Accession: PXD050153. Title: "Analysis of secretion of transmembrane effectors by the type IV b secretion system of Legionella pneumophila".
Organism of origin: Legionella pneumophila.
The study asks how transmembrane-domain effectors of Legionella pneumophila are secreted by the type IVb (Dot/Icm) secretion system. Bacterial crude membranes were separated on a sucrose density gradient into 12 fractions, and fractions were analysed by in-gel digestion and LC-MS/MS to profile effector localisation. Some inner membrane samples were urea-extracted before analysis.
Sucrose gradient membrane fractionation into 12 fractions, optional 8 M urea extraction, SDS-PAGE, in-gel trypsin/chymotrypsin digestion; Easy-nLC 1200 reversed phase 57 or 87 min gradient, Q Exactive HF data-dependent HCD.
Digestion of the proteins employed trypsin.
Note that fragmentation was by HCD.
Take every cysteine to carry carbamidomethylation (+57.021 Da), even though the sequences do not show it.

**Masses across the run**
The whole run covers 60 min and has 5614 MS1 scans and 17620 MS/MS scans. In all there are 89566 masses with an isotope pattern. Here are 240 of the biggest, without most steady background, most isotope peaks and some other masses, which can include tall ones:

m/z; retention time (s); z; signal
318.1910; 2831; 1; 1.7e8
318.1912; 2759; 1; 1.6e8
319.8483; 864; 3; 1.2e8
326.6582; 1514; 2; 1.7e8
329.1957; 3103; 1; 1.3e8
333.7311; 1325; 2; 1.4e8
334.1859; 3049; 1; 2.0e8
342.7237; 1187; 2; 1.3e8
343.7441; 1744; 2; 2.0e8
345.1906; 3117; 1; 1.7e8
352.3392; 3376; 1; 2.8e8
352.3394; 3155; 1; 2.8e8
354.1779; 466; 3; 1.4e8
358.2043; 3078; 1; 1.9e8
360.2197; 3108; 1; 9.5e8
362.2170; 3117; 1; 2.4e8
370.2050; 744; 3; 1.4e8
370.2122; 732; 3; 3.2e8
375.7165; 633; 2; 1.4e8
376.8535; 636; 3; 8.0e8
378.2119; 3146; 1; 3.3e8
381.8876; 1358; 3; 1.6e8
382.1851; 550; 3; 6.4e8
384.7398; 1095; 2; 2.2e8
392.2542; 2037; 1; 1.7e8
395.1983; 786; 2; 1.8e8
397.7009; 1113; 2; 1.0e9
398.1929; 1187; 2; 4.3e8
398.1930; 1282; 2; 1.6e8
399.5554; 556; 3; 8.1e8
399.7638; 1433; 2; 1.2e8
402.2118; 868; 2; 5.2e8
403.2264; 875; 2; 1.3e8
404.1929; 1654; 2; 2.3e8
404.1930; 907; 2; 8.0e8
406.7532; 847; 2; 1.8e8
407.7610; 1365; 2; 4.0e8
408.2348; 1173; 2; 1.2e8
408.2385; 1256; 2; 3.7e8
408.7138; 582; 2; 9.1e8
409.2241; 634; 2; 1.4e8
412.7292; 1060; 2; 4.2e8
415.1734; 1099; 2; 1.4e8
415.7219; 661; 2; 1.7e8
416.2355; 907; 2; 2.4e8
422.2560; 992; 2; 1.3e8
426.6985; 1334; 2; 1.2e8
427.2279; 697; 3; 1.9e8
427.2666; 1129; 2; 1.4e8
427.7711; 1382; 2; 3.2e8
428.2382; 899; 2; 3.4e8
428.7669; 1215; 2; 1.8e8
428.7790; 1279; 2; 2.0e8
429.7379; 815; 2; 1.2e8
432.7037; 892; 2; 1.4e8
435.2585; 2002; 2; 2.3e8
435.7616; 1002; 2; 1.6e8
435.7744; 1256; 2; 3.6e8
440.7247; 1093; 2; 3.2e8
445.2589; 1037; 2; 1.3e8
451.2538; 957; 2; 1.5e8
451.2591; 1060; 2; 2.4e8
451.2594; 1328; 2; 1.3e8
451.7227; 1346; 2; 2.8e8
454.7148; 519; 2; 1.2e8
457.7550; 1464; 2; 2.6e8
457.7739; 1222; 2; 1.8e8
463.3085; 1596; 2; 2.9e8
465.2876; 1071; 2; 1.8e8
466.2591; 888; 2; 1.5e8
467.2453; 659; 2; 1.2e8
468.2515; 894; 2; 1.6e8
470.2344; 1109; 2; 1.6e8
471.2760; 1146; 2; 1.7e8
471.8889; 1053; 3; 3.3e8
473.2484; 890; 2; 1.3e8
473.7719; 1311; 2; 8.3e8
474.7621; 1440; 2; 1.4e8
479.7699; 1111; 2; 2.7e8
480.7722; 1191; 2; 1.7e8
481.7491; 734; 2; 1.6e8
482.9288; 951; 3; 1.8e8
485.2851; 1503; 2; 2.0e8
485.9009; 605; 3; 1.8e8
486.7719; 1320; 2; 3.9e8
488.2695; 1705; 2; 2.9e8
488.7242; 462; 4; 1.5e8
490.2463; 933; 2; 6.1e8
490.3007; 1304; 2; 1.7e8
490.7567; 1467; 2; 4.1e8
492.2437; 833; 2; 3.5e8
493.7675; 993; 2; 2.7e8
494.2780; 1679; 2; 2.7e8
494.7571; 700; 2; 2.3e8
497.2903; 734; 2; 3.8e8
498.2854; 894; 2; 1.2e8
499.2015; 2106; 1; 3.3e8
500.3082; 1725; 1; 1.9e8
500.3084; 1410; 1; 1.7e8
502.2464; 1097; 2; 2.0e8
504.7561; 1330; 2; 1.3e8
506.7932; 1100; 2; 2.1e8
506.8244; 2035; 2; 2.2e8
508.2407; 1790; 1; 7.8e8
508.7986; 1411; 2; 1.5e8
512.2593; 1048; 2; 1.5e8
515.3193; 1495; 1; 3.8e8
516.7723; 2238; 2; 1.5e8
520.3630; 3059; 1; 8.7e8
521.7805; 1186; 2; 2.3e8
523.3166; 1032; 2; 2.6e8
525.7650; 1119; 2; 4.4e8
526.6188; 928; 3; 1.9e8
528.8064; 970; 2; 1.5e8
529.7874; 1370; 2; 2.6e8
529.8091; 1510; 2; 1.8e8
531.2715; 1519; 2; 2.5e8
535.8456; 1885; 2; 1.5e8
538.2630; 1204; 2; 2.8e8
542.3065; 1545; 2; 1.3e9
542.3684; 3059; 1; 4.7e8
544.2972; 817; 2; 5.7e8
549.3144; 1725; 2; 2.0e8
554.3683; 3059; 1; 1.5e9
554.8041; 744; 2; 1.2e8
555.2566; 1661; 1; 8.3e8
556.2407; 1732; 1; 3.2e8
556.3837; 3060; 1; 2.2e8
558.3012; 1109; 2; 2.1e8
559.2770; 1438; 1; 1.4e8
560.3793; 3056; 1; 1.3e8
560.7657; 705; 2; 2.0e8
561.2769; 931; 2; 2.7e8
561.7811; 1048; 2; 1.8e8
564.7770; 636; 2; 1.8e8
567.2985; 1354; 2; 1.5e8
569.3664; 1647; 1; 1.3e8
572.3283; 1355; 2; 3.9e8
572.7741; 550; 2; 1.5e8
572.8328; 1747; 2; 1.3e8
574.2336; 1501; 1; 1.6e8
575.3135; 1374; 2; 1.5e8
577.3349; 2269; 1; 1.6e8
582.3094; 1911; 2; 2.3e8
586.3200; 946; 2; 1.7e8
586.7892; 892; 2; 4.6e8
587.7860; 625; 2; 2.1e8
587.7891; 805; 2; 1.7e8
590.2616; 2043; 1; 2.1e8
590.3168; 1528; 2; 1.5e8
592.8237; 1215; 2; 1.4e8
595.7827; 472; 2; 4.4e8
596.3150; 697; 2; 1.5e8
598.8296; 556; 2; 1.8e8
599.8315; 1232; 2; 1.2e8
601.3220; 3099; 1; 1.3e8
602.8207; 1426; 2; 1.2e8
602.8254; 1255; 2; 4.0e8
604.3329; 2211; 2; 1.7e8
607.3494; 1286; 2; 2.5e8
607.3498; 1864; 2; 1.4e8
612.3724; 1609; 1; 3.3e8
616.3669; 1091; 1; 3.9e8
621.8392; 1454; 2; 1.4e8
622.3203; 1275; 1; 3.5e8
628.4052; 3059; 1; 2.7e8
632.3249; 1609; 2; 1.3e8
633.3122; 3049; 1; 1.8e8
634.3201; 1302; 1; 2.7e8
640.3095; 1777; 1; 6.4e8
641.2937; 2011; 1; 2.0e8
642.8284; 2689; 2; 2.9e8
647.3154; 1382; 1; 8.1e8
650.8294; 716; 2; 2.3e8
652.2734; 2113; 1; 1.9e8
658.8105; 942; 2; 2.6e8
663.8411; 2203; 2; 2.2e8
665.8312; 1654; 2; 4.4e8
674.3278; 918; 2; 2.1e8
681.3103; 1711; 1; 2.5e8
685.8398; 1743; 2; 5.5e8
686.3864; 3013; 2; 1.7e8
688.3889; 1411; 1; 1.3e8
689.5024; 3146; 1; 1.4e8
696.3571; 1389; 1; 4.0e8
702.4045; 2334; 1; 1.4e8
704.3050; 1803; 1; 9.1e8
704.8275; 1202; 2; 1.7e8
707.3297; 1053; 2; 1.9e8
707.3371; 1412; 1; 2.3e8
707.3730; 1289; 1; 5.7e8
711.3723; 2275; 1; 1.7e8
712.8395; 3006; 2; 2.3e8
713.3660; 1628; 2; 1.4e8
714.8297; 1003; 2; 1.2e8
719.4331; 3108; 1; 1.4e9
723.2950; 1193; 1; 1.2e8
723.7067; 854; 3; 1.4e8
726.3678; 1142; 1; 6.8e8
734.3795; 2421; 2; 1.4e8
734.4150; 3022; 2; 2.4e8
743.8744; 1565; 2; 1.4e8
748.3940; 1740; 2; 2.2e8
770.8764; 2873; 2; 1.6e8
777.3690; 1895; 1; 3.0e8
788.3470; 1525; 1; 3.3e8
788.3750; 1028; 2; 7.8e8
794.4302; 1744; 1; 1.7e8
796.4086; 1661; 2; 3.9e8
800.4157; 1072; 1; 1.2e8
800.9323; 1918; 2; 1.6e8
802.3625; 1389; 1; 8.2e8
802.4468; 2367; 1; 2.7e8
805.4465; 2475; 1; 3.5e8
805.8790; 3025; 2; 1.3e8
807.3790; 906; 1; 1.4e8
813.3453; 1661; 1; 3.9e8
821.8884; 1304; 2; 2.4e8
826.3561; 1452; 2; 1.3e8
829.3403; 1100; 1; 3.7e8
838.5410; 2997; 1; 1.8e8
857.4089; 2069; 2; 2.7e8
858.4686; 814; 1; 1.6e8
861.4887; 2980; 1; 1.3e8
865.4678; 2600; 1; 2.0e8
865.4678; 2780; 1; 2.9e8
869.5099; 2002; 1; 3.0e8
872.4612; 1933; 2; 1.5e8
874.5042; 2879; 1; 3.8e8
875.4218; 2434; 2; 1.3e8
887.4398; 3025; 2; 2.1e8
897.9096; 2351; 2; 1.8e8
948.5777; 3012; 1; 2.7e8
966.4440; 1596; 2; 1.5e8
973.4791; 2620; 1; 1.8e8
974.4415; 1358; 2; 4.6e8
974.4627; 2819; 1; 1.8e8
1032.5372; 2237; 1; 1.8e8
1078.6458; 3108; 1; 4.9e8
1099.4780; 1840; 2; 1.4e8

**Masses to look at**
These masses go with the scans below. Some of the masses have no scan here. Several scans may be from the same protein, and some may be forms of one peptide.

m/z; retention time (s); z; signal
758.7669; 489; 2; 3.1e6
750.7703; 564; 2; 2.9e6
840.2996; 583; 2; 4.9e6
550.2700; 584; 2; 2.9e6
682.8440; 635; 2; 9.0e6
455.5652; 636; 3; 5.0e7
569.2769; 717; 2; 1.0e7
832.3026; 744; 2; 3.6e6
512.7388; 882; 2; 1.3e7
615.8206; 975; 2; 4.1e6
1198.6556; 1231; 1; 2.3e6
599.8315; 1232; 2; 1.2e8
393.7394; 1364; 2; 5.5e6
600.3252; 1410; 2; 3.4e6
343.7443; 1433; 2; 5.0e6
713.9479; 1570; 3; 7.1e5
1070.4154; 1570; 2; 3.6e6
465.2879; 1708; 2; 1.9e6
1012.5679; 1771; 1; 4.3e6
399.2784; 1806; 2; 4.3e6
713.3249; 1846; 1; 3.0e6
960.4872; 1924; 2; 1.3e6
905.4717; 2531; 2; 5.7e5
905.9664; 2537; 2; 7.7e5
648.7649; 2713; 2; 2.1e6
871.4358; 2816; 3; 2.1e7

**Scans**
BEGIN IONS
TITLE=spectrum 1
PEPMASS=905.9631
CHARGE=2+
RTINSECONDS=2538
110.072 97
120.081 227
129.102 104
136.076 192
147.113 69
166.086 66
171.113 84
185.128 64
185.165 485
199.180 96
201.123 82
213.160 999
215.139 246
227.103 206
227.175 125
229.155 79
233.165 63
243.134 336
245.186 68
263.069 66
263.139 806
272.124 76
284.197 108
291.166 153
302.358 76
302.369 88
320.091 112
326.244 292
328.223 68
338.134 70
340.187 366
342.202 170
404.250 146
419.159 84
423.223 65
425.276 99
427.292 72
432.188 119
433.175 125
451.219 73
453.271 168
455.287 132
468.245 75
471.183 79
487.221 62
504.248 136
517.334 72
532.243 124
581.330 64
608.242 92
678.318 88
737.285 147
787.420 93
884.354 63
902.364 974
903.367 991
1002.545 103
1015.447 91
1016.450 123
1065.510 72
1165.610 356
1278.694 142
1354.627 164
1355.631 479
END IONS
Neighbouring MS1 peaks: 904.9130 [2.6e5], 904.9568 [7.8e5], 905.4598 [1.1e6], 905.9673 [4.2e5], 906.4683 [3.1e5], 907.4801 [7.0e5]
Interpreted peaks: 129.102 a2 | 136.076 Y immonium | 147.113 y1 | 272.124 b3 | 291.166 y3 | 404.250 y4 | 419.159 b4 | 468.245 b5-CH4SO | 504.248 a5 | 517.334 y5 | 532.243 b5 | 581.330 b6-CH4SO | 1002.545 y9 | 1165.610 y10 | 1278.694 y11
Likeliest peptide: VGDM(ox)LIYNEELLLGSK isolated at M+1 (90%)
Source protein: Uncharacterized protein (JBJ86_05125, A0AAN5PFL9)

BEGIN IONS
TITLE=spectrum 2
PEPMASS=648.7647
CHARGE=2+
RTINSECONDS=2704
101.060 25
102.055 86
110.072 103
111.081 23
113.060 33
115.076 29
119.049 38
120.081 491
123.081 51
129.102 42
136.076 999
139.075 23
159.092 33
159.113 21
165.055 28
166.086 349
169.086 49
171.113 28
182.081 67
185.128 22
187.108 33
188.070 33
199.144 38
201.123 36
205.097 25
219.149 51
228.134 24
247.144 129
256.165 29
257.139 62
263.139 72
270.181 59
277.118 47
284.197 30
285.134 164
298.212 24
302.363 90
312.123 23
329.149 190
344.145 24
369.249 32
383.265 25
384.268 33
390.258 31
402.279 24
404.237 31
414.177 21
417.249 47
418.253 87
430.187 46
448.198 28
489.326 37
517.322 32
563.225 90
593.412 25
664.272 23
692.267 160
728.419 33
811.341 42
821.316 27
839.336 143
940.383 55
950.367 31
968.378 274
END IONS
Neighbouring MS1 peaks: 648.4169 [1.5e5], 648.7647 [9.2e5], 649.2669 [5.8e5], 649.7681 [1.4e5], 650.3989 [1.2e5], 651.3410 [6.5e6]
Interpreted peaks: 102.055 E immonium | 110.072 H immonium | 120.081 F immonium | 136.076 Y immonium | 166.086 y1 | 257.139 a2 | 277.118 internal EF | 285.134 b2 | 329.149 y2 | 430.187 b3-H2O | 448.198 b3 | 563.225 b4 | 664.272 a5 | 692.267 b5 | 811.341 a6 | 839.336 b6 | 940.383 a7 | 950.367 b7-H2O | 968.378 b7
Likeliest peptide: HFYDEFEYF (99%)
Source protein: NADH-quinone oxidoreductase subunit F (nuoF, A0AAN5PGK9)

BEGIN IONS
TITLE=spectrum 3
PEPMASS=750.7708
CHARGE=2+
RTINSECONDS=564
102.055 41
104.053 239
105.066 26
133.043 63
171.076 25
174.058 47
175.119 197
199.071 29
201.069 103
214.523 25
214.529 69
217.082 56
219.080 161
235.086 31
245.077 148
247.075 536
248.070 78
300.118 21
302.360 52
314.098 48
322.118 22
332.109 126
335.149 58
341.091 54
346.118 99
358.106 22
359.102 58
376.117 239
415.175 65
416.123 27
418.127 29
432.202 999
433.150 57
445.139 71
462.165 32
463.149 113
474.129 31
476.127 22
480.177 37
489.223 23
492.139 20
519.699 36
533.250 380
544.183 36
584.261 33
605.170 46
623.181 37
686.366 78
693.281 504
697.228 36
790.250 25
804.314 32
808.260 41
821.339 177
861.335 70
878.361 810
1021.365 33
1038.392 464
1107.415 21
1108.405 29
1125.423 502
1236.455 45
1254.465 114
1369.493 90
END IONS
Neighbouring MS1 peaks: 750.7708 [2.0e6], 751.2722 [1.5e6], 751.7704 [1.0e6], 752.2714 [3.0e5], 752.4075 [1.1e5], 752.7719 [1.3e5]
Interpreted peaks: 102.055 E immonium | 104.053 M immonium | 133.043 C(cam) immonium | 175.119 y1 | 199.071 internal ES-H2O | 217.082 internal ES | 219.080 a2 | 245.077 internal DE | 247.075 b2 | 248.070 internal SC | 314.098 internal DES-H2O | 332.109 internal DES | 335.149 y2 | 346.118 internal CGQ | 358.106 b3-H2O | 376.117 b3 | 415.175 y3-NH3 | 432.202 y3 | 433.150 internal SCGQ | 445.139 b4-H2O | 463.149 b4 | 492.139 internal DESC | 519.699 y8++ | 533.250 y4 | 605.170 b5-H2O | 623.181 b5 | 693.281 y5 | 790.250 b7-H2O | 804.314 y6-NH3 | 808.260 b7 | 821.339 y6 | 861.335 y7-NH3 | 878.361 y7 | 1021.365 y8-NH3 | 1038.392 y8 | 1107.415 y9-H2O | 1108.405 y9-NH3 | 1125.423 y9 | 1236.455 y10-H2O | 1254.465 y10 | 1369.493 y11
Likeliest peptide: MDESCGQCTPCR (99%)
Source protein: NADH-quinone oxidoreductase subunit F (nuoF, A0AAN5PGK9)

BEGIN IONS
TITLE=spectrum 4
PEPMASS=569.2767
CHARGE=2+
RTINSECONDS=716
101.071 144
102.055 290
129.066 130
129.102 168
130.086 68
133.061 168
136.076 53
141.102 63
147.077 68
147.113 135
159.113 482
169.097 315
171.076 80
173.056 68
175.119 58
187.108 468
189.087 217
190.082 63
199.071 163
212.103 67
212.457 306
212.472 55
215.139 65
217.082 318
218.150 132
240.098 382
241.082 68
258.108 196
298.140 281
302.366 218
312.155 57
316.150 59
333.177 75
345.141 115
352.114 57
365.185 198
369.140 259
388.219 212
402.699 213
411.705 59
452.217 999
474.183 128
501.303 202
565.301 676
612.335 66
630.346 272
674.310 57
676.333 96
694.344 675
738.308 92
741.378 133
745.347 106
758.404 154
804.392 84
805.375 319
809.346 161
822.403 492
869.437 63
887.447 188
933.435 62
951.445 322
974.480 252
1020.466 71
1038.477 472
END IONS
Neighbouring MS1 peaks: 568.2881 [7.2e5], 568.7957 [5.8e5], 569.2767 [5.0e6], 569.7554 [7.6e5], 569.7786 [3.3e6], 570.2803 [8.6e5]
Interpreted peaks: 101.071 Q immonium | 102.055 E immonium | 129.102 y1-H2O | 130.086 y1-NH3 | 147.113 y1 | 159.113 a2 | 169.097 b2-H2O | 187.108 b2 | 189.087 internal SE-CO | 199.071 internal SE-H2O | 217.082 internal SE | 218.150 y2 | 240.098 internal EQ-H2O | 258.108 internal EQ | 298.140 b3-H2O | 316.150 b3 | 345.141 internal SEQ | 365.185 y3 | 388.219 y4-CH4SO | 402.699 y7-H2O++ | 411.705 y7++ | 452.217 y4 | 474.183 internal SEQE | 501.303 y5-CH4SO | 565.301 y5 | 630.346 y6-CH4SO | 676.333 y6-H2O | 694.344 y6 | 758.404 y7-CH4SO | 804.392 y7-H2O | 805.375 y7-NH3 | 822.403 y7 | 887.447 y8-CH4SO | 933.435 y8-H2O | 951.445 y8 | 974.480 y9-CH4SO | 1020.466 y9-H2O | 1038.477 y9
Likeliest peptide: VSEQEISM(ox)AK (99%)
Source protein: Co-chaperone protein DjlA (djlA, Q9X772)

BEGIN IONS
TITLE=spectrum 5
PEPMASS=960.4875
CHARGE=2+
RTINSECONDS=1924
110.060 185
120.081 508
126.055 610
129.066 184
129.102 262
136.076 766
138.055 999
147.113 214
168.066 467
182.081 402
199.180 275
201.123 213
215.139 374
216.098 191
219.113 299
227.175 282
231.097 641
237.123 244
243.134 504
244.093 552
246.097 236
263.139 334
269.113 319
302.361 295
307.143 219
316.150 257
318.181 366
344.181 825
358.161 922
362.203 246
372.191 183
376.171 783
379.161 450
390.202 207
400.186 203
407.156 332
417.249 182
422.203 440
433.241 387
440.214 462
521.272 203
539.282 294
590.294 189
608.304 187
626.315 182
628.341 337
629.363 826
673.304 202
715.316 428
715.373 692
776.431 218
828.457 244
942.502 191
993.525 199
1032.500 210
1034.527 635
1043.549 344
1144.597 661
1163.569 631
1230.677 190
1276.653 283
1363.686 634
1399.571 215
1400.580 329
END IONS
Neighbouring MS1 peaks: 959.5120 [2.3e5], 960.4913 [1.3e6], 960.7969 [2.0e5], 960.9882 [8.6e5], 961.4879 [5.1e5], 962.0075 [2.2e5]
Interpreted peaks: 120.081 F immonium | 129.102 y1-H2O | 147.113 y1 | 215.139 a2 | 216.098 internal GGT | 243.134 b2 | 362.203 y3 | 433.241 y4 | 440.214 b5-H2O | 539.282 b6-H2O | 626.315 b7-H2O | 629.363 y6 | 776.431 y7 | 1034.527 y10 | 1163.569 y11 | 1276.653 y12 | 1363.686 y13
Likeliest peptide: ELGGTVSIEGSNFPVANTK (99%)
Source protein: DUF490 domain-containing protein (JBJ86_07905, A0AAN5T1K8)

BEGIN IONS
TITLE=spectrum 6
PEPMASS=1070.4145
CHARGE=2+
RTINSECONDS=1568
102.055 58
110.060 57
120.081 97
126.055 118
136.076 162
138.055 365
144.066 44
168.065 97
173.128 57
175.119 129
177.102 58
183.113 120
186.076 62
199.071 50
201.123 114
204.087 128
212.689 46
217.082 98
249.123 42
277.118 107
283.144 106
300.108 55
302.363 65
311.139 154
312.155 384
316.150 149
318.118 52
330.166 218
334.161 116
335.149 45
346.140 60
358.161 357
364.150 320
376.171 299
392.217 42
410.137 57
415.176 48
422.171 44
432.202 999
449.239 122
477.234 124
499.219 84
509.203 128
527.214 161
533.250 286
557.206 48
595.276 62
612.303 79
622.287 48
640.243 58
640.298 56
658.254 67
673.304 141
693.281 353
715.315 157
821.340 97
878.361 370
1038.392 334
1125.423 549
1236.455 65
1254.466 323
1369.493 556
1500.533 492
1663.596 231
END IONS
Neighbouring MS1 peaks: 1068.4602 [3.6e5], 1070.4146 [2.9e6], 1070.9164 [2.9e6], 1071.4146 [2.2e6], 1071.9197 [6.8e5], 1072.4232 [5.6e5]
Against scan 3, the neutral mass is about 639.29 Da heavier. Shared peaks include scan 3's y4, y5, y6, y7, y8, y9, y10 and y11.
Interpreted peaks: 102.055 E immonium | 120.081 F immonium | 136.076 Y immonium | 173.128 a2 | 175.119 y1 | 183.113 b2-H2O | 199.071 internal SE-H2O | 201.123 b2 | 217.082 internal SE | 249.123 internal EF-CO | 277.118 internal EF | 283.144 internal FY-CO | 311.139 internal FY | 312.155 b3-H2O | 330.166 b3 | 335.149 y2 | 346.140 internal SEF-H2O | 364.150 internal SEF | 410.137 internal YMD | 415.176 y3-NH3 | 432.202 y3 | 449.239 a4 | 477.234 b4 | 527.214 internal SEFY | 533.250 y4 | 557.206 internal FYMD | 612.303 a5 | 622.287 b5-H2O | 640.298 b5 | 693.281 y5 | 821.340 y6 | 878.361 y7 | 1038.392 y8 | 1125.423 y9 | 1236.455 y10-H2O | 1254.466 y10 | 1369.493 y11 | 1500.533 y12 | 1663.596 y13
Likeliest peptide: ISEFYMDESCGQCTPCR (99%)
Source protein: NADH-quinone oxidoreductase subunit F (nuoF, A0AAN5PGK9)

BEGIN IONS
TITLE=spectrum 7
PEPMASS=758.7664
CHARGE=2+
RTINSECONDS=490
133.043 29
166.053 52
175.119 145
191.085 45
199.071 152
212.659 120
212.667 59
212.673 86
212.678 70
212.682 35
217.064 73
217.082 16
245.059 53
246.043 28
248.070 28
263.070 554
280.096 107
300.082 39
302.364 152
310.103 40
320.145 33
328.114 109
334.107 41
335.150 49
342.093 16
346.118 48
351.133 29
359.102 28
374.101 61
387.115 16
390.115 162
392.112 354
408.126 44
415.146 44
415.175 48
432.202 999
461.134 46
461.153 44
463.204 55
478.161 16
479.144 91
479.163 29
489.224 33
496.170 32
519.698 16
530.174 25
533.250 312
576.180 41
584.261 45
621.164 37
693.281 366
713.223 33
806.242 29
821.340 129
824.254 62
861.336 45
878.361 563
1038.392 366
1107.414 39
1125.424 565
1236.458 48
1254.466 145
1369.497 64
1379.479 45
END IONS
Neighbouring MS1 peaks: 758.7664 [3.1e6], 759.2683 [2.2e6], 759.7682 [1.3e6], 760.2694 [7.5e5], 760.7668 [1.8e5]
Relative to scan 3, the neutral mass is about 15.99 Da heavier. Recurring here: that scan's y5, y6, y7, y8, y8++, y9, y10 and y11. Moved by the same mass: scan 3's b2 to 263.070, b3 to 392.112, b4 to 479.144, b7 to 824.254.
Interpreted peaks: 133.043 C(cam) immonium | 175.119 y1 | 199.071 b2-CH4SO | 217.082 internal ES | 245.059 b2-H2O | 248.070 internal SC | 263.070 b2 | 328.114 b3-CH4SO | 335.150 y2 | 346.118 internal CGQ | 374.101 b3-H2O | 392.112 b3 | 415.146 b4-CH4SO | 415.175 y3-NH3 | 432.202 y3 | 461.134 b4-H2O | 479.144 b4 | 519.698 y8++ | 533.250 y4 | 621.164 b5-H2O | 693.281 y5 | 806.242 b7-H2O | 821.340 y6 | 824.254 b7 | 861.336 y7-NH3 | 878.361 y7 | 1038.392 y8 | 1107.414 y9-H2O | 1125.424 y9 | 1236.458 y10-H2O | 1254.466 y10 | 1369.497 y11
Likeliest peptide: M(ox)DESCGQCTPCR (99%)
Source protein: NADH-quinone oxidoreductase subunit F (nuoF, A0AAN5PGK9)

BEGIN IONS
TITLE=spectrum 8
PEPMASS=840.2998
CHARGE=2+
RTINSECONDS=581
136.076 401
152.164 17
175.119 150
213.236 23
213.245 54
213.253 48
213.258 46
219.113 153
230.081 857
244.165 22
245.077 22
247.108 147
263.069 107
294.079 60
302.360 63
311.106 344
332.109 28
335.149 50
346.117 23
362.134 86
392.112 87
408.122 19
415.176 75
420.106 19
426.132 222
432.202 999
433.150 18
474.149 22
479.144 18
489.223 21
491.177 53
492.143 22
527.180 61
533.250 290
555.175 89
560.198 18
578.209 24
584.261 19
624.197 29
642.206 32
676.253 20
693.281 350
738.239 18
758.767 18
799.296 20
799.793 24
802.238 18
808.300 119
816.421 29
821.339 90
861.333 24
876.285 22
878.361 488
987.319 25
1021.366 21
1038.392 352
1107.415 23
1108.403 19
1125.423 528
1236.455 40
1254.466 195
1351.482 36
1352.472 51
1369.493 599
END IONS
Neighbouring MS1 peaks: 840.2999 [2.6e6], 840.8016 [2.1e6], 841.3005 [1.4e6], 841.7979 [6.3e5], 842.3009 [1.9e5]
Compared with scan 7, this peptide measures about 163.07 Da heavier. The peaks in common include that scan's y4, y5, y6, y7, y8, y9, y10 and y11. Moved by the same mass: that scan's b2 to 426.132 (b3 here), b3 to 555.175 (b4 here), b4 to 642.206 (b5 here), b7 to 987.319 (b8 here).
Interpreted peaks: 136.076 Y immonium | 175.119 y1 | 245.077 internal DE | 247.108 b2-CH4SO | 263.069 internal M(ox)D | 311.106 b2 | 332.109 internal DES | 335.149 y2 | 346.117 internal CGQ | 362.134 b3-CH4SO | 392.112 internal M(ox)DE | 408.122 b3-H2O | 415.176 y3-NH3 | 426.132 b3 | 432.202 y3 | 433.150 internal SCGQ | 479.144 internal M(ox)DES | 491.177 b4-CH4SO | 492.143 internal DESC | 527.180 a4 | 533.250 y4 | 555.175 b4 | 578.209 b5-CH4SO | 624.197 b5-H2O | 642.206 b5 | 676.253 y5-NH3 | 693.281 y5 | 738.239 b6-CH4SO | 758.767 y12++ | 802.238 b6 | 808.300 prec-CH4SO++ | 821.339 y6 | 861.333 y7-NH3 | 878.361 y7 | 987.319 b8 | 1021.366 y8-NH3 | 1038.392 y8 | 1107.415 y9-H2O | 1108.403 y9-NH3 | 1125.423 y9 | 1236.455 y10-H2O | 1254.466 y10 | 1351.482 y11-H2O | 1352.472 y11-NH3 | 1369.493 y11
Likeliest peptide: YM(ox)DESCGQCTPCR (99%)
Source protein: NADH-quinone oxidoreductase subunit F (nuoF, A0AAN5PGK9)

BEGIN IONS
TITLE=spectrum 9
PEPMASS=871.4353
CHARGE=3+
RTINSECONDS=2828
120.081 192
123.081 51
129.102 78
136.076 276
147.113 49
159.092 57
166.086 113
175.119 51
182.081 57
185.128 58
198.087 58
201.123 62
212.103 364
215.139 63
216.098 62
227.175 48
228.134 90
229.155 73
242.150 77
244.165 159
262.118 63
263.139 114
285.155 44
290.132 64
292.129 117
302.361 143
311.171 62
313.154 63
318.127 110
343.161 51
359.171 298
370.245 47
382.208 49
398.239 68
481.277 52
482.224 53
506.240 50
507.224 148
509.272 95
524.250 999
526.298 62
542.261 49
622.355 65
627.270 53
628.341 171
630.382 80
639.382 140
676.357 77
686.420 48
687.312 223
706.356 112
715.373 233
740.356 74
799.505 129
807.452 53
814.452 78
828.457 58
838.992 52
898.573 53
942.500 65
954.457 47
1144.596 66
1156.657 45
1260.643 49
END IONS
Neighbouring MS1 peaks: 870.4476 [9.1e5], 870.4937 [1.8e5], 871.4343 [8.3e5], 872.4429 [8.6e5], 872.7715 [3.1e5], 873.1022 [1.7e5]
Interpreted peaks: -
Likeliest peptide: no reliable match

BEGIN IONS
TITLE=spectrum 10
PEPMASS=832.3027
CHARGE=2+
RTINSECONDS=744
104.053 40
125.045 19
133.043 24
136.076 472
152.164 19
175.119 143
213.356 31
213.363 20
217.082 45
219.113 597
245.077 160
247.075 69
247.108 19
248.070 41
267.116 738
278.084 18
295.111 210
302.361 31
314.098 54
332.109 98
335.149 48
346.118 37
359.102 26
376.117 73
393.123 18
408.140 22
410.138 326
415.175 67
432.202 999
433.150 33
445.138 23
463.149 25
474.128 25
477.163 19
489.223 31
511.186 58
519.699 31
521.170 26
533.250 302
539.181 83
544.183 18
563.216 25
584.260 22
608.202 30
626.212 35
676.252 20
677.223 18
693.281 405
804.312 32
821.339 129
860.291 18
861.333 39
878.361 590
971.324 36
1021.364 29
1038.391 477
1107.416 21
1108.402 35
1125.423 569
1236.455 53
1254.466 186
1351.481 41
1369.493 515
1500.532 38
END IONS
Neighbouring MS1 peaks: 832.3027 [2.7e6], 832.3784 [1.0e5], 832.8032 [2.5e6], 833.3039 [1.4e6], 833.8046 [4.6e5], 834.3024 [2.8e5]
Against scan 8, the neutral mass is about 15.99 Da lighter. Shared peaks include that scan's y4, y5, y6, y7, y8, y9, y10 and y11. Shifted by that mass: that scan's b2 to 295.111, b3 to 410.138, b4 to 539.181, b5 to 626.212, b8 to 971.324.
Interpreted peaks: 104.053 M immonium | 133.043 C(cam) immonium | 136.076 Y immonium | 175.119 y1 | 217.082 internal ES | 245.077 internal DE | 247.075 internal MD | 248.070 internal SC | 267.116 a2 | 295.111 b2 | 314.098 internal DES-H2O | 332.109 internal DES | 335.149 y2 | 346.118 internal CGQ | 376.117 internal MDE | 410.138 b3 | 415.175 y3-NH3 | 432.202 y3 | 433.150 internal SCGQ | 463.149 internal MDES | 511.186 y8-NH3++ | 519.699 y8++ | 521.170 b4-H2O | 533.250 y4 | 539.181 b4 | 563.216 y9++ | 608.202 b5-H2O | 626.212 b5 | 676.252 y5-NH3 | 693.281 y5 | 804.312 y6-NH3 | 821.339 y6 | 861.333 y7-NH3 | 878.361 y7 | 971.324 b8 | 1021.364 y8-NH3 | 1038.391 y8 | 1107.416 y9-H2O | 1108.402 y9-NH3 | 1125.423 y9 | 1236.455 y10-H2O | 1254.466 y10 | 1351.481 y11-H2O | 1369.493 y11 | 1500.532 y12
Likeliest peptide: YMDESCGQCTPCR (99%)
Source protein: NADH-quinone oxidoreductase subunit F (nuoF, A0AAN5PGK9)

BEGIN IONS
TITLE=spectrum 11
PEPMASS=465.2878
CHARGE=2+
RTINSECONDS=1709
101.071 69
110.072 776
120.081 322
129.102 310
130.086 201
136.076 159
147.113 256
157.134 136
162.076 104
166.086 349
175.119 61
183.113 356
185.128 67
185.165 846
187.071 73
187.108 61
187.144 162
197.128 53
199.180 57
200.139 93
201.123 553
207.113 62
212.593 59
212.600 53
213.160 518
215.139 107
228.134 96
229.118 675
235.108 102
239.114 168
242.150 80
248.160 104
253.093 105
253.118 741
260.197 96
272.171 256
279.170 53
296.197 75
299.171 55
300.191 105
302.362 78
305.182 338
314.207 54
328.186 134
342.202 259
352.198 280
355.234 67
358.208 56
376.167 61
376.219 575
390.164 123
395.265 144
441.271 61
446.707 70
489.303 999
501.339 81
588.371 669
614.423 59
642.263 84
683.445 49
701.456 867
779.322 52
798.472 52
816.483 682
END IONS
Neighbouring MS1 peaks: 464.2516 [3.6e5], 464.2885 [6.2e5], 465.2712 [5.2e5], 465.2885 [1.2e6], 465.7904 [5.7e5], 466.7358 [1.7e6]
Interpreted peaks: 129.102 y1-H2O | 130.086 y1-NH3 | 147.113 y1 | 157.134 internal IA-CO | 185.128 internal IA | 185.165 internal LV-CO | 201.123 a2 | 213.160 internal LV | 229.118 b2 | 242.150 internal IAG | 248.160 y2 | 305.182 y3 | 314.207 a3 | 328.186 internal DLV | 342.202 b3 | 358.208 y4-H2O | 376.219 y4 | 441.271 b4 | 489.303 y5 | 588.371 y6 | 683.445 y7-H2O | 701.456 y7 | 798.472 y8-H2O | 816.483 y8
Likeliest peptide: LDLVIAGTK (99%)
Source protein: Polyribonucleotide nucleotidyltransferase (pnp, Q5ZRV8)

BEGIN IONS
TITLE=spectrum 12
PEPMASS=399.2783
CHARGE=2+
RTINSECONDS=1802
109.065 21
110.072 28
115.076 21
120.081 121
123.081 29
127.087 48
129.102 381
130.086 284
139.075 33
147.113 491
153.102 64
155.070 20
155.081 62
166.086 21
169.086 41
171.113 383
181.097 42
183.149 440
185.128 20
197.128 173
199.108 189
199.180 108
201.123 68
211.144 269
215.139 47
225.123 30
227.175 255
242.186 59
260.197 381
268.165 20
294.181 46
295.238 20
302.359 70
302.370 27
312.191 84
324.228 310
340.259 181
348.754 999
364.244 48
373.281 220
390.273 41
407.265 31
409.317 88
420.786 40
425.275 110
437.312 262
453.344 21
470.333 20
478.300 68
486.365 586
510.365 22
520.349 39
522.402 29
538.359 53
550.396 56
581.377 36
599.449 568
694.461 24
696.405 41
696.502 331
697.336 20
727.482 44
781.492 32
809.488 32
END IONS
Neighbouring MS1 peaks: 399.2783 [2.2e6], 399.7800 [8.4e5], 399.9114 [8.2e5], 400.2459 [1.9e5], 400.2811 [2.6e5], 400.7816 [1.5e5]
Interpreted peaks: 129.102 y1-H2O | 130.086 y1-NH3 | 147.113 y1 | 171.113 a2 | 181.097 b2-H2O | 183.149 internal PI-CO | 199.108 b2 | 199.180 internal IL-CO | 211.144 internal PI | 227.175 internal IL | 242.186 y2-H2O | 260.197 y2 | 294.181 b3-H2O | 312.191 b3 | 324.228 internal PIL | 340.259 internal ILI | 348.754 y6++ | 373.281 y3 | 390.273 prec-H2O++ | 407.265 b4-H2O | 425.275 b4 | 437.312 internal PILI | 453.344 internal ILIL | 486.365 y4 | 510.365 a5 | 520.349 b5-H2O | 538.359 b5 | 550.396 internal PILIL | 599.449 y5 | 696.502 y6
Likeliest peptide: TPILILK (95%)
Source protein: DUF490 domain-containing protein (JBJ86_07905, A0AAN5T1K8)

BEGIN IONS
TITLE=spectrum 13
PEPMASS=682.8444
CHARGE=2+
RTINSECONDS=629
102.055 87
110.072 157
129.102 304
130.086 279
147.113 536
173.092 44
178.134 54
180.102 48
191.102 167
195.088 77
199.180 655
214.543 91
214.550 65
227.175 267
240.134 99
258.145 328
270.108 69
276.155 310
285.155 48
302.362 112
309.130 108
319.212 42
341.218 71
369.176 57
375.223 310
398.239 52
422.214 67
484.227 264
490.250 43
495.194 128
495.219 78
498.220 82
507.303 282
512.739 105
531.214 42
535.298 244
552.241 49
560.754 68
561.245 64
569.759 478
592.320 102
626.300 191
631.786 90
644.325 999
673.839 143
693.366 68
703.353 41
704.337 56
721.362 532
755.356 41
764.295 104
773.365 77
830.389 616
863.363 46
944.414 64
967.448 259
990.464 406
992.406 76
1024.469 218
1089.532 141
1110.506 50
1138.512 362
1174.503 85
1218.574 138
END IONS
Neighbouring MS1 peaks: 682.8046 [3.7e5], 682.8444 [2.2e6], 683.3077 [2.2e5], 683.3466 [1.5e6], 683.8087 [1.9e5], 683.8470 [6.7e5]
Interpreted peaks: 102.055 E immonium | 110.072 H immonium | 129.102 y1-H2O | 130.086 y1-NH3 | 147.113 y1 | 195.088 internal GH | 199.180 a2 | 227.175 b2 | 258.145 y2-H2O | 270.108 internal PGD | 276.155 y2 | 285.155 internal ING | 309.130 internal NGH | 341.218 b3 | 369.176 internal PGDV | 375.223 y3 | 398.239 b4 | 422.214 internal INGH | 484.227 y9++ | 490.250 y4 | 498.220 internal PGDVE | 507.303 a5 | 512.739 y10++ | 535.298 b5 | 560.754 y11-H2O++ | 561.245 y11-NH3++ | 569.759 y11++ | 592.320 b6 | 626.300 y12++ | 644.325 y6 | 673.839 prec-H2O++ | 693.366 a7 | 703.353 b7-H2O | 704.337 b7-NH3 | 721.362 b7 | 755.356 y7-H2O | 773.365 y7 | 830.389 y8 | 967.448 y9 | 990.464 b10 | 1024.469 y10 | 1089.532 b11 | 1138.512 y11 | 1218.574 b12
Likeliest peptide: IINGHGEPGDVEK (99%)
Source protein: NADH-quinone oxidoreductase subunit F (nuoF, A0AAN5PGK9)

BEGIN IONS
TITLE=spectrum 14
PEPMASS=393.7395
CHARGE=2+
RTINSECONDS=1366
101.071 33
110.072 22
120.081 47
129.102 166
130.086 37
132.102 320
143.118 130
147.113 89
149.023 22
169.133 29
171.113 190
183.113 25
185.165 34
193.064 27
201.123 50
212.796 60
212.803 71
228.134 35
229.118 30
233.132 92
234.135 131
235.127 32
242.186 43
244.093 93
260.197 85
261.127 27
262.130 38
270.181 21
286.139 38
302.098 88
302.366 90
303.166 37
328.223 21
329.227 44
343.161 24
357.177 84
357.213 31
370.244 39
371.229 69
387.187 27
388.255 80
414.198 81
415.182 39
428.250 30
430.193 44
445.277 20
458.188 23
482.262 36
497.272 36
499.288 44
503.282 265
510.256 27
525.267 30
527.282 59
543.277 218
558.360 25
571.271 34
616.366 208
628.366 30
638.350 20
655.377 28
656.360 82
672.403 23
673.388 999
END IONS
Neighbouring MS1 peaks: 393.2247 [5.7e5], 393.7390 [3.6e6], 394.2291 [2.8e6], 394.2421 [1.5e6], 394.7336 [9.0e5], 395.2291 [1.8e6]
Interpreted peaks: 101.071 Q immonium | 129.102 y1-H2O | 130.086 y1-NH3 | 143.118 a2 | 147.113 y1 | 171.113 b2 | 201.123 internal ID-CO | 229.118 internal ID | 242.186 y2-H2O | 244.093 internal DQ | 260.197 y2 | 286.139 internal GID | 357.177 internal IDQ | 370.244 y3-H2O | 371.229 y3-NH3 | 388.255 y3 | 414.198 internal GIDQ | 499.288 a5 | 503.282 y4 | 510.256 b5-NH3 | 527.282 b5 | 616.366 y5 | 655.377 y6-H2O | 656.360 y6-NH3 | 673.388 y6
Likeliest peptide: LGIDQLK (99%)
Source protein: DUF490 domain-containing protein (JBJ86_07905, A0AAN5T1K8)

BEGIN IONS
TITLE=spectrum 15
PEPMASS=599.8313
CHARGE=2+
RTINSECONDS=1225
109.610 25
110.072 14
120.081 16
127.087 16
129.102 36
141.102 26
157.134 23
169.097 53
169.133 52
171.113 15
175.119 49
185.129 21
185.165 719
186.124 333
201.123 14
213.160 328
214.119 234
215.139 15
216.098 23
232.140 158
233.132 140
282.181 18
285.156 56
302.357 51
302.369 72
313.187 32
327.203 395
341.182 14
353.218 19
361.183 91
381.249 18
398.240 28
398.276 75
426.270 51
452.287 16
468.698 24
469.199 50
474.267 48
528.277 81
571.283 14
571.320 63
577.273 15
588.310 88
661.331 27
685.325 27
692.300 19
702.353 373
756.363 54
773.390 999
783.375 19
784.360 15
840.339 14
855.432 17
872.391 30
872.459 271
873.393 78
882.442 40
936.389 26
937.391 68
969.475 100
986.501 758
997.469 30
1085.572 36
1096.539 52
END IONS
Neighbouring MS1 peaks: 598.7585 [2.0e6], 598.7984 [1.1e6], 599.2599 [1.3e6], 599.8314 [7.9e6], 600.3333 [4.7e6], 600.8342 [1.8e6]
Interpreted peaks: 171.113 internal VA | 175.119 y1 | 185.165 a2 | 186.124 internal VN-CO | 213.160 b2 | 214.119 internal VN | 232.140 y2 | 285.156 internal NVA | 313.187 internal VNV | 327.203 b3 | 361.183 y3 | 398.276 a4 | 426.270 b4 | 474.267 y4 | 571.283 y5-NH3 | 588.310 y5 | 685.325 y6-NH3 | 702.353 y6 | 756.363 y7-NH3 | 773.390 y7 | 855.432 y8-NH3 | 872.459 y8 | 969.475 y9-NH3 | 986.501 y9 | 1085.572 y10
Likeliest peptide: LVNVANNIEGR (99%)
Source protein: NADH-quinone oxidoreductase subunit F (nuoF, A0AAN5PGK9)

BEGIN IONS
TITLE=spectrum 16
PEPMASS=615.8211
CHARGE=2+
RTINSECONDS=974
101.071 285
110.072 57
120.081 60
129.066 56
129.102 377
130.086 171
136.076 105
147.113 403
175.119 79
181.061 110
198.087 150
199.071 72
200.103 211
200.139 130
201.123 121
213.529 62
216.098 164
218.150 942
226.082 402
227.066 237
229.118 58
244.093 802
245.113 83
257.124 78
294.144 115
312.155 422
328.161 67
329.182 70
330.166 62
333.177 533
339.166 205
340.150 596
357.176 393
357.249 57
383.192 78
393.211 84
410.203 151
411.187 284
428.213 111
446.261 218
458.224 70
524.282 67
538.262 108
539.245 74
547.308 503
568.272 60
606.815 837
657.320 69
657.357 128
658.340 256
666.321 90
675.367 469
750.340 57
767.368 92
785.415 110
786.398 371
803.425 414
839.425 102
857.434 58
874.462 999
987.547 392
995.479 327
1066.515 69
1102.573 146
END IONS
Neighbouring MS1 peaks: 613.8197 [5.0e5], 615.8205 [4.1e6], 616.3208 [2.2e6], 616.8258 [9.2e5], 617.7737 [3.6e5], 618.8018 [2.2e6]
Interpreted peaks: 101.071 a1 | 129.102 y1-H2O | 130.086 y1-NH3 | 147.113 y1 | 200.103 internal AQ | 200.139 y2-H2O | 201.123 y2-NH3 | 216.098 a2 | 218.150 y2 | 226.082 b2-H2O | 227.066 b2-NH3 | 229.118 internal DI | 244.093 b2 | 257.124 internal QQ | 312.155 internal TID-H2O | 328.161 internal AQQ | 329.182 a3 | 330.166 internal TID | 333.177 y3 | 339.166 b3-H2O | 340.150 b3-NH3 | 357.176 b3 | 393.211 y7-H2O++ | 410.203 b4-H2O | 411.187 b4-NH3 | 428.213 b4 | 446.261 y4 | 458.224 internal QTID | 538.262 b5-H2O | 539.245 b5-NH3 | 547.308 y5 | 606.815 prec-H2O++ | 657.357 y6-H2O | 658.340 y6-NH3 | 666.321 b6-H2O | 675.367 y6 | 767.368 b7-H2O | 785.415 y7-H2O | 786.398 y7-NH3 | 803.425 y7 | 857.434 y8-NH3 | 874.462 y8 | 987.547 y9 | 995.479 b9-H2O | 1066.515 b10-H2O | 1102.573 y10
Likeliest peptide: QDIAQQTIDAK (99%)
Source protein: DUF490 domain-containing protein (JBJ86_07905, A0AAN5T1K8)

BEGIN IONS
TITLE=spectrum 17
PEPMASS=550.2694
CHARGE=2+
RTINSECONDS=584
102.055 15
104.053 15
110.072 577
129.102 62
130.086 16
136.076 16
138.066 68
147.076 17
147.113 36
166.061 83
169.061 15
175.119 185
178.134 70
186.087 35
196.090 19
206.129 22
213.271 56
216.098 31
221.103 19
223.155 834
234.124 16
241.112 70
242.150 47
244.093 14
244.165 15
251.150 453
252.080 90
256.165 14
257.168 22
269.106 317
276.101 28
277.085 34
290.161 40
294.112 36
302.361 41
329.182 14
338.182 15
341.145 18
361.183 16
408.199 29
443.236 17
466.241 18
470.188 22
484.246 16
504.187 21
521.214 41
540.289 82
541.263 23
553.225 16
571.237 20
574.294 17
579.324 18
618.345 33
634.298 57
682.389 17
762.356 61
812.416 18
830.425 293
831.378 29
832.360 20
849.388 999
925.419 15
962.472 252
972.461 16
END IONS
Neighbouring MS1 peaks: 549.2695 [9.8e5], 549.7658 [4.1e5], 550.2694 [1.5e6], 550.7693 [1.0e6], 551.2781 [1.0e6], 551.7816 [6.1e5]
Interpreted peaks: 110.072 H immonium | 175.119 y1 | 216.098 internal SQ | 223.155 a2 | 242.150 internal QI | 251.150 b2 | 329.182 internal ISQ | 338.182 b3 | 361.183 y3 | 466.241 b4 | 504.187 y4-NH3 | 521.214 y4 | 541.263 prec-H2O++ | 579.324 b5 | 634.298 y5 | 762.356 y6 | 831.378 y7-H2O | 832.360 y7-NH3 | 849.388 y7 | 925.419 b8 | 962.472 y8
Likeliest peptide: HISQICADR (99%)
Source protein: Polyribonucleotide nucleotidyltransferase (pnp, Q5ZRV8)

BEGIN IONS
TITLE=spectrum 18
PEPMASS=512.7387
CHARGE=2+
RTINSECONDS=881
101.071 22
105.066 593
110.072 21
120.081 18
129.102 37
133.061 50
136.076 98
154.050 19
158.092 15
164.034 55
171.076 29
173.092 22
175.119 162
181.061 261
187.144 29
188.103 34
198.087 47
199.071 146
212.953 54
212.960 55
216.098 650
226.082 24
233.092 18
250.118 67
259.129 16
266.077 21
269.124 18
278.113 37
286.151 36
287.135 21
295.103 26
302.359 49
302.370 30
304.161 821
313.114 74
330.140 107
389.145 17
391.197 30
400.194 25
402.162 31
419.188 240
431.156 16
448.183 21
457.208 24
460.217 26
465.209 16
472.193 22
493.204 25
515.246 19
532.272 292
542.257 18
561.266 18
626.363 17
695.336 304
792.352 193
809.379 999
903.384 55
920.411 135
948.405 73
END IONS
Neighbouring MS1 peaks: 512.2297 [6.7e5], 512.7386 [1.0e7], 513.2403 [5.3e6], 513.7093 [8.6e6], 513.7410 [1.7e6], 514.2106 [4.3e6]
Interpreted peaks: -
Likeliest peptide: no peptide assigned

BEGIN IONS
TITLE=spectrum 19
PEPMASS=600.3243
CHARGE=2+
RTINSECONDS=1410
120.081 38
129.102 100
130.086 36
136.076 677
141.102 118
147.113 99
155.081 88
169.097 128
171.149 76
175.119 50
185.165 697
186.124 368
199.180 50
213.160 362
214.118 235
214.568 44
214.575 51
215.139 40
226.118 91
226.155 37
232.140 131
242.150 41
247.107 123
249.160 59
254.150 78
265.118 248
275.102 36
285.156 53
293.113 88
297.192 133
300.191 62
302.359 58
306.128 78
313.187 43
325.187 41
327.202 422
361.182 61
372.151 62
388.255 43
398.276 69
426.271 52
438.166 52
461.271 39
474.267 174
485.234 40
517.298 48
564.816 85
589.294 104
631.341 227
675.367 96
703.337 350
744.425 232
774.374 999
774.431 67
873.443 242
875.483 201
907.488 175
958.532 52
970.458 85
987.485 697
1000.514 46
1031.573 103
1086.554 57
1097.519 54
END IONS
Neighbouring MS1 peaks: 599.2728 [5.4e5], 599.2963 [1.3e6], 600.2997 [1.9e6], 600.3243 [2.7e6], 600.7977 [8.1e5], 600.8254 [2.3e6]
Relative to scan 15, this peptide measures about 0.99 Da heavier. The peaks in common include scan 15's b2, b3, b4, y1, y2, y3 and y4. Shifted by that mass: that scan's y5 to 589.294, y6 to 703.337, y7 to 774.374, y8 to 873.443, y9 to 987.485.
Interpreted peaks: 175.119 y1 | 185.165 a2 | 186.124 internal VN-CO | 213.160 b2 | 214.118 internal VN | 232.140 y2 | 285.156 internal NVA | 313.187 internal VNV | 327.202 b3 | 361.182 y3 | 398.276 a4 | 426.271 b4 | 474.267 y4 | 589.294 y5 | 703.337 y6 | 774.374 y7 | 873.443 y8 | 970.458 y9-NH3 | 987.485 y9 | 1086.554 y10
Likeliest peptide: LVNVANN(deam)IEGR (98%)
Source protein: NADH-quinone oxidoreductase subunit F (nuoF, A0AAN5PGK9)

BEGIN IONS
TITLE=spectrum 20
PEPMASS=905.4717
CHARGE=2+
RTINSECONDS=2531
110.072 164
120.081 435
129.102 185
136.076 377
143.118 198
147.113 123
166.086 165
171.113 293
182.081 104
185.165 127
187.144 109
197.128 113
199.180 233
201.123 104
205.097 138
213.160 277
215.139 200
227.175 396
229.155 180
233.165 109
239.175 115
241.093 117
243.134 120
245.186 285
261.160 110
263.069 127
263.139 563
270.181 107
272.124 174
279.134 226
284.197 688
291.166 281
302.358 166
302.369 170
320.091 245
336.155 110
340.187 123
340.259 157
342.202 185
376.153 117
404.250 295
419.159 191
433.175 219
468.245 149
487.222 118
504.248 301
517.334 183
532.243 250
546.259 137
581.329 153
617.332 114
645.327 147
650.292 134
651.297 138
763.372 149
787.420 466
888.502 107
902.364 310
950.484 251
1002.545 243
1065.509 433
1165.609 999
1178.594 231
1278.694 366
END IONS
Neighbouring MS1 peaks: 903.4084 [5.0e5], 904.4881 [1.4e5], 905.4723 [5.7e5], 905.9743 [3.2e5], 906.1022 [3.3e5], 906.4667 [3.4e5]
Interpreted peaks: 129.102 a2 | 136.076 Y immonium | 147.113 y1 | 272.124 b3 | 284.197 internal LLG | 291.166 y3 | 320.091 internal GDM(ox) | 340.259 internal LLL | 376.153 internal DM(ox)L | 404.250 y4 | 419.159 b4 | 433.175 internal GDM(ox)L | 468.245 b5-CH4SO | 504.248 a5 | 517.334 y5 | 532.243 b5 | 581.329 b6-CH4SO | 617.332 a6 | 645.327 b6 | 888.502 y8 | 1002.545 y9 | 1165.609 y10 | 1278.694 y11
Likeliest peptide: VGDM(ox)LIYNEELLLGSK (99%)
Source protein: Uncharacterized protein (JBJ86_05125, A0AAN5PFL9)

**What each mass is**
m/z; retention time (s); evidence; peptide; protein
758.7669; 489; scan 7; M(ox)DESCGQCTPCR; nuoF
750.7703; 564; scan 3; MDESCGQCTPCR; nuoF
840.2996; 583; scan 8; YM(ox)DESCGQCTPCR; nuoF
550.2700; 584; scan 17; HISQICADR; pnp
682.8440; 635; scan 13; IINGHGEPGDVEK; nuoF
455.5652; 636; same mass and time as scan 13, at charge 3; IINGHGEPGDVEK; nuoF
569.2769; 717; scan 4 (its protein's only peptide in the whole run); VSEQEISM(ox)AK; djlA (rests on one peptide)
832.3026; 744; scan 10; YMDESCGQCTPCR; nuoF
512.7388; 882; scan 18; unknown; -
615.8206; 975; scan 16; QDIAQQTIDAK; DUF490 domain-containing protein (A0AAN5T1K8)
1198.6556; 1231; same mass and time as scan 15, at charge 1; LVNVANNIEGR; nuoF
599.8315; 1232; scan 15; LVNVANNIEGR; nuoF
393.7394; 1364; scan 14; LGIDQLK; DUF490 domain-containing protein (A0AAN5T1K8)
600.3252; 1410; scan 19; LVNVANN(deam)IEGR; nuoF
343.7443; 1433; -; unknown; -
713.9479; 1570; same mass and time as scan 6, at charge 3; ISEFYMDESCGQCTPCR; nuoF
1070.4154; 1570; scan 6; ISEFYMDESCGQCTPCR; nuoF
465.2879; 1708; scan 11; LDLVIAGTK; pnp
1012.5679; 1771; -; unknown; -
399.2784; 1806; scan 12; TPILILK; DUF490 domain-containing protein (A0AAN5T1K8)
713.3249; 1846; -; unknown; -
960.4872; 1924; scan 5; ELGGTVSIEGSNFPVANTK; DUF490 domain-containing protein (A0AAN5T1K8)
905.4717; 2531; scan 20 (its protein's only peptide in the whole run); VGDM(ox)LIYNEELLLGSK; Uncharacterized protein (A0AAN5PFL9) (rests on one peptide)
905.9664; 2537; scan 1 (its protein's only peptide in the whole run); VGDM(ox)LIYNEELLLGSK isolated at M+1; Uncharacterized protein (A0AAN5PFL9) (rests on one peptide)
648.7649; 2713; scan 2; HFYDEFEYF; nuoF
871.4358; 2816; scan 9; unknown; -

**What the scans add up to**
- Scans 2, 3, 6, 7, 8, 10, 13, 15 and 19: 6 peptides of NADH-quinone oxidoreductase subunit F (nuoF, A0AAN5PGK9). These scans cover residues 339-355, 368-391 and 410-418 of its 428 residues.
- Scans 5, 12, 14 and 16: 4 peptides of DUF490 domain-containing protein (JBJ86_07905, A0AAN5T1K8). These scans cover residues 112-118, 255-261, 377-387 and 485-503 of its 846 residues.
- Scans 11 and 17: 2 peptides of Polyribonucleotide nucleotidyltransferase (pnp, Q5ZRV8). These scans cover residues 174-182 and 649-657 of its 729 residues.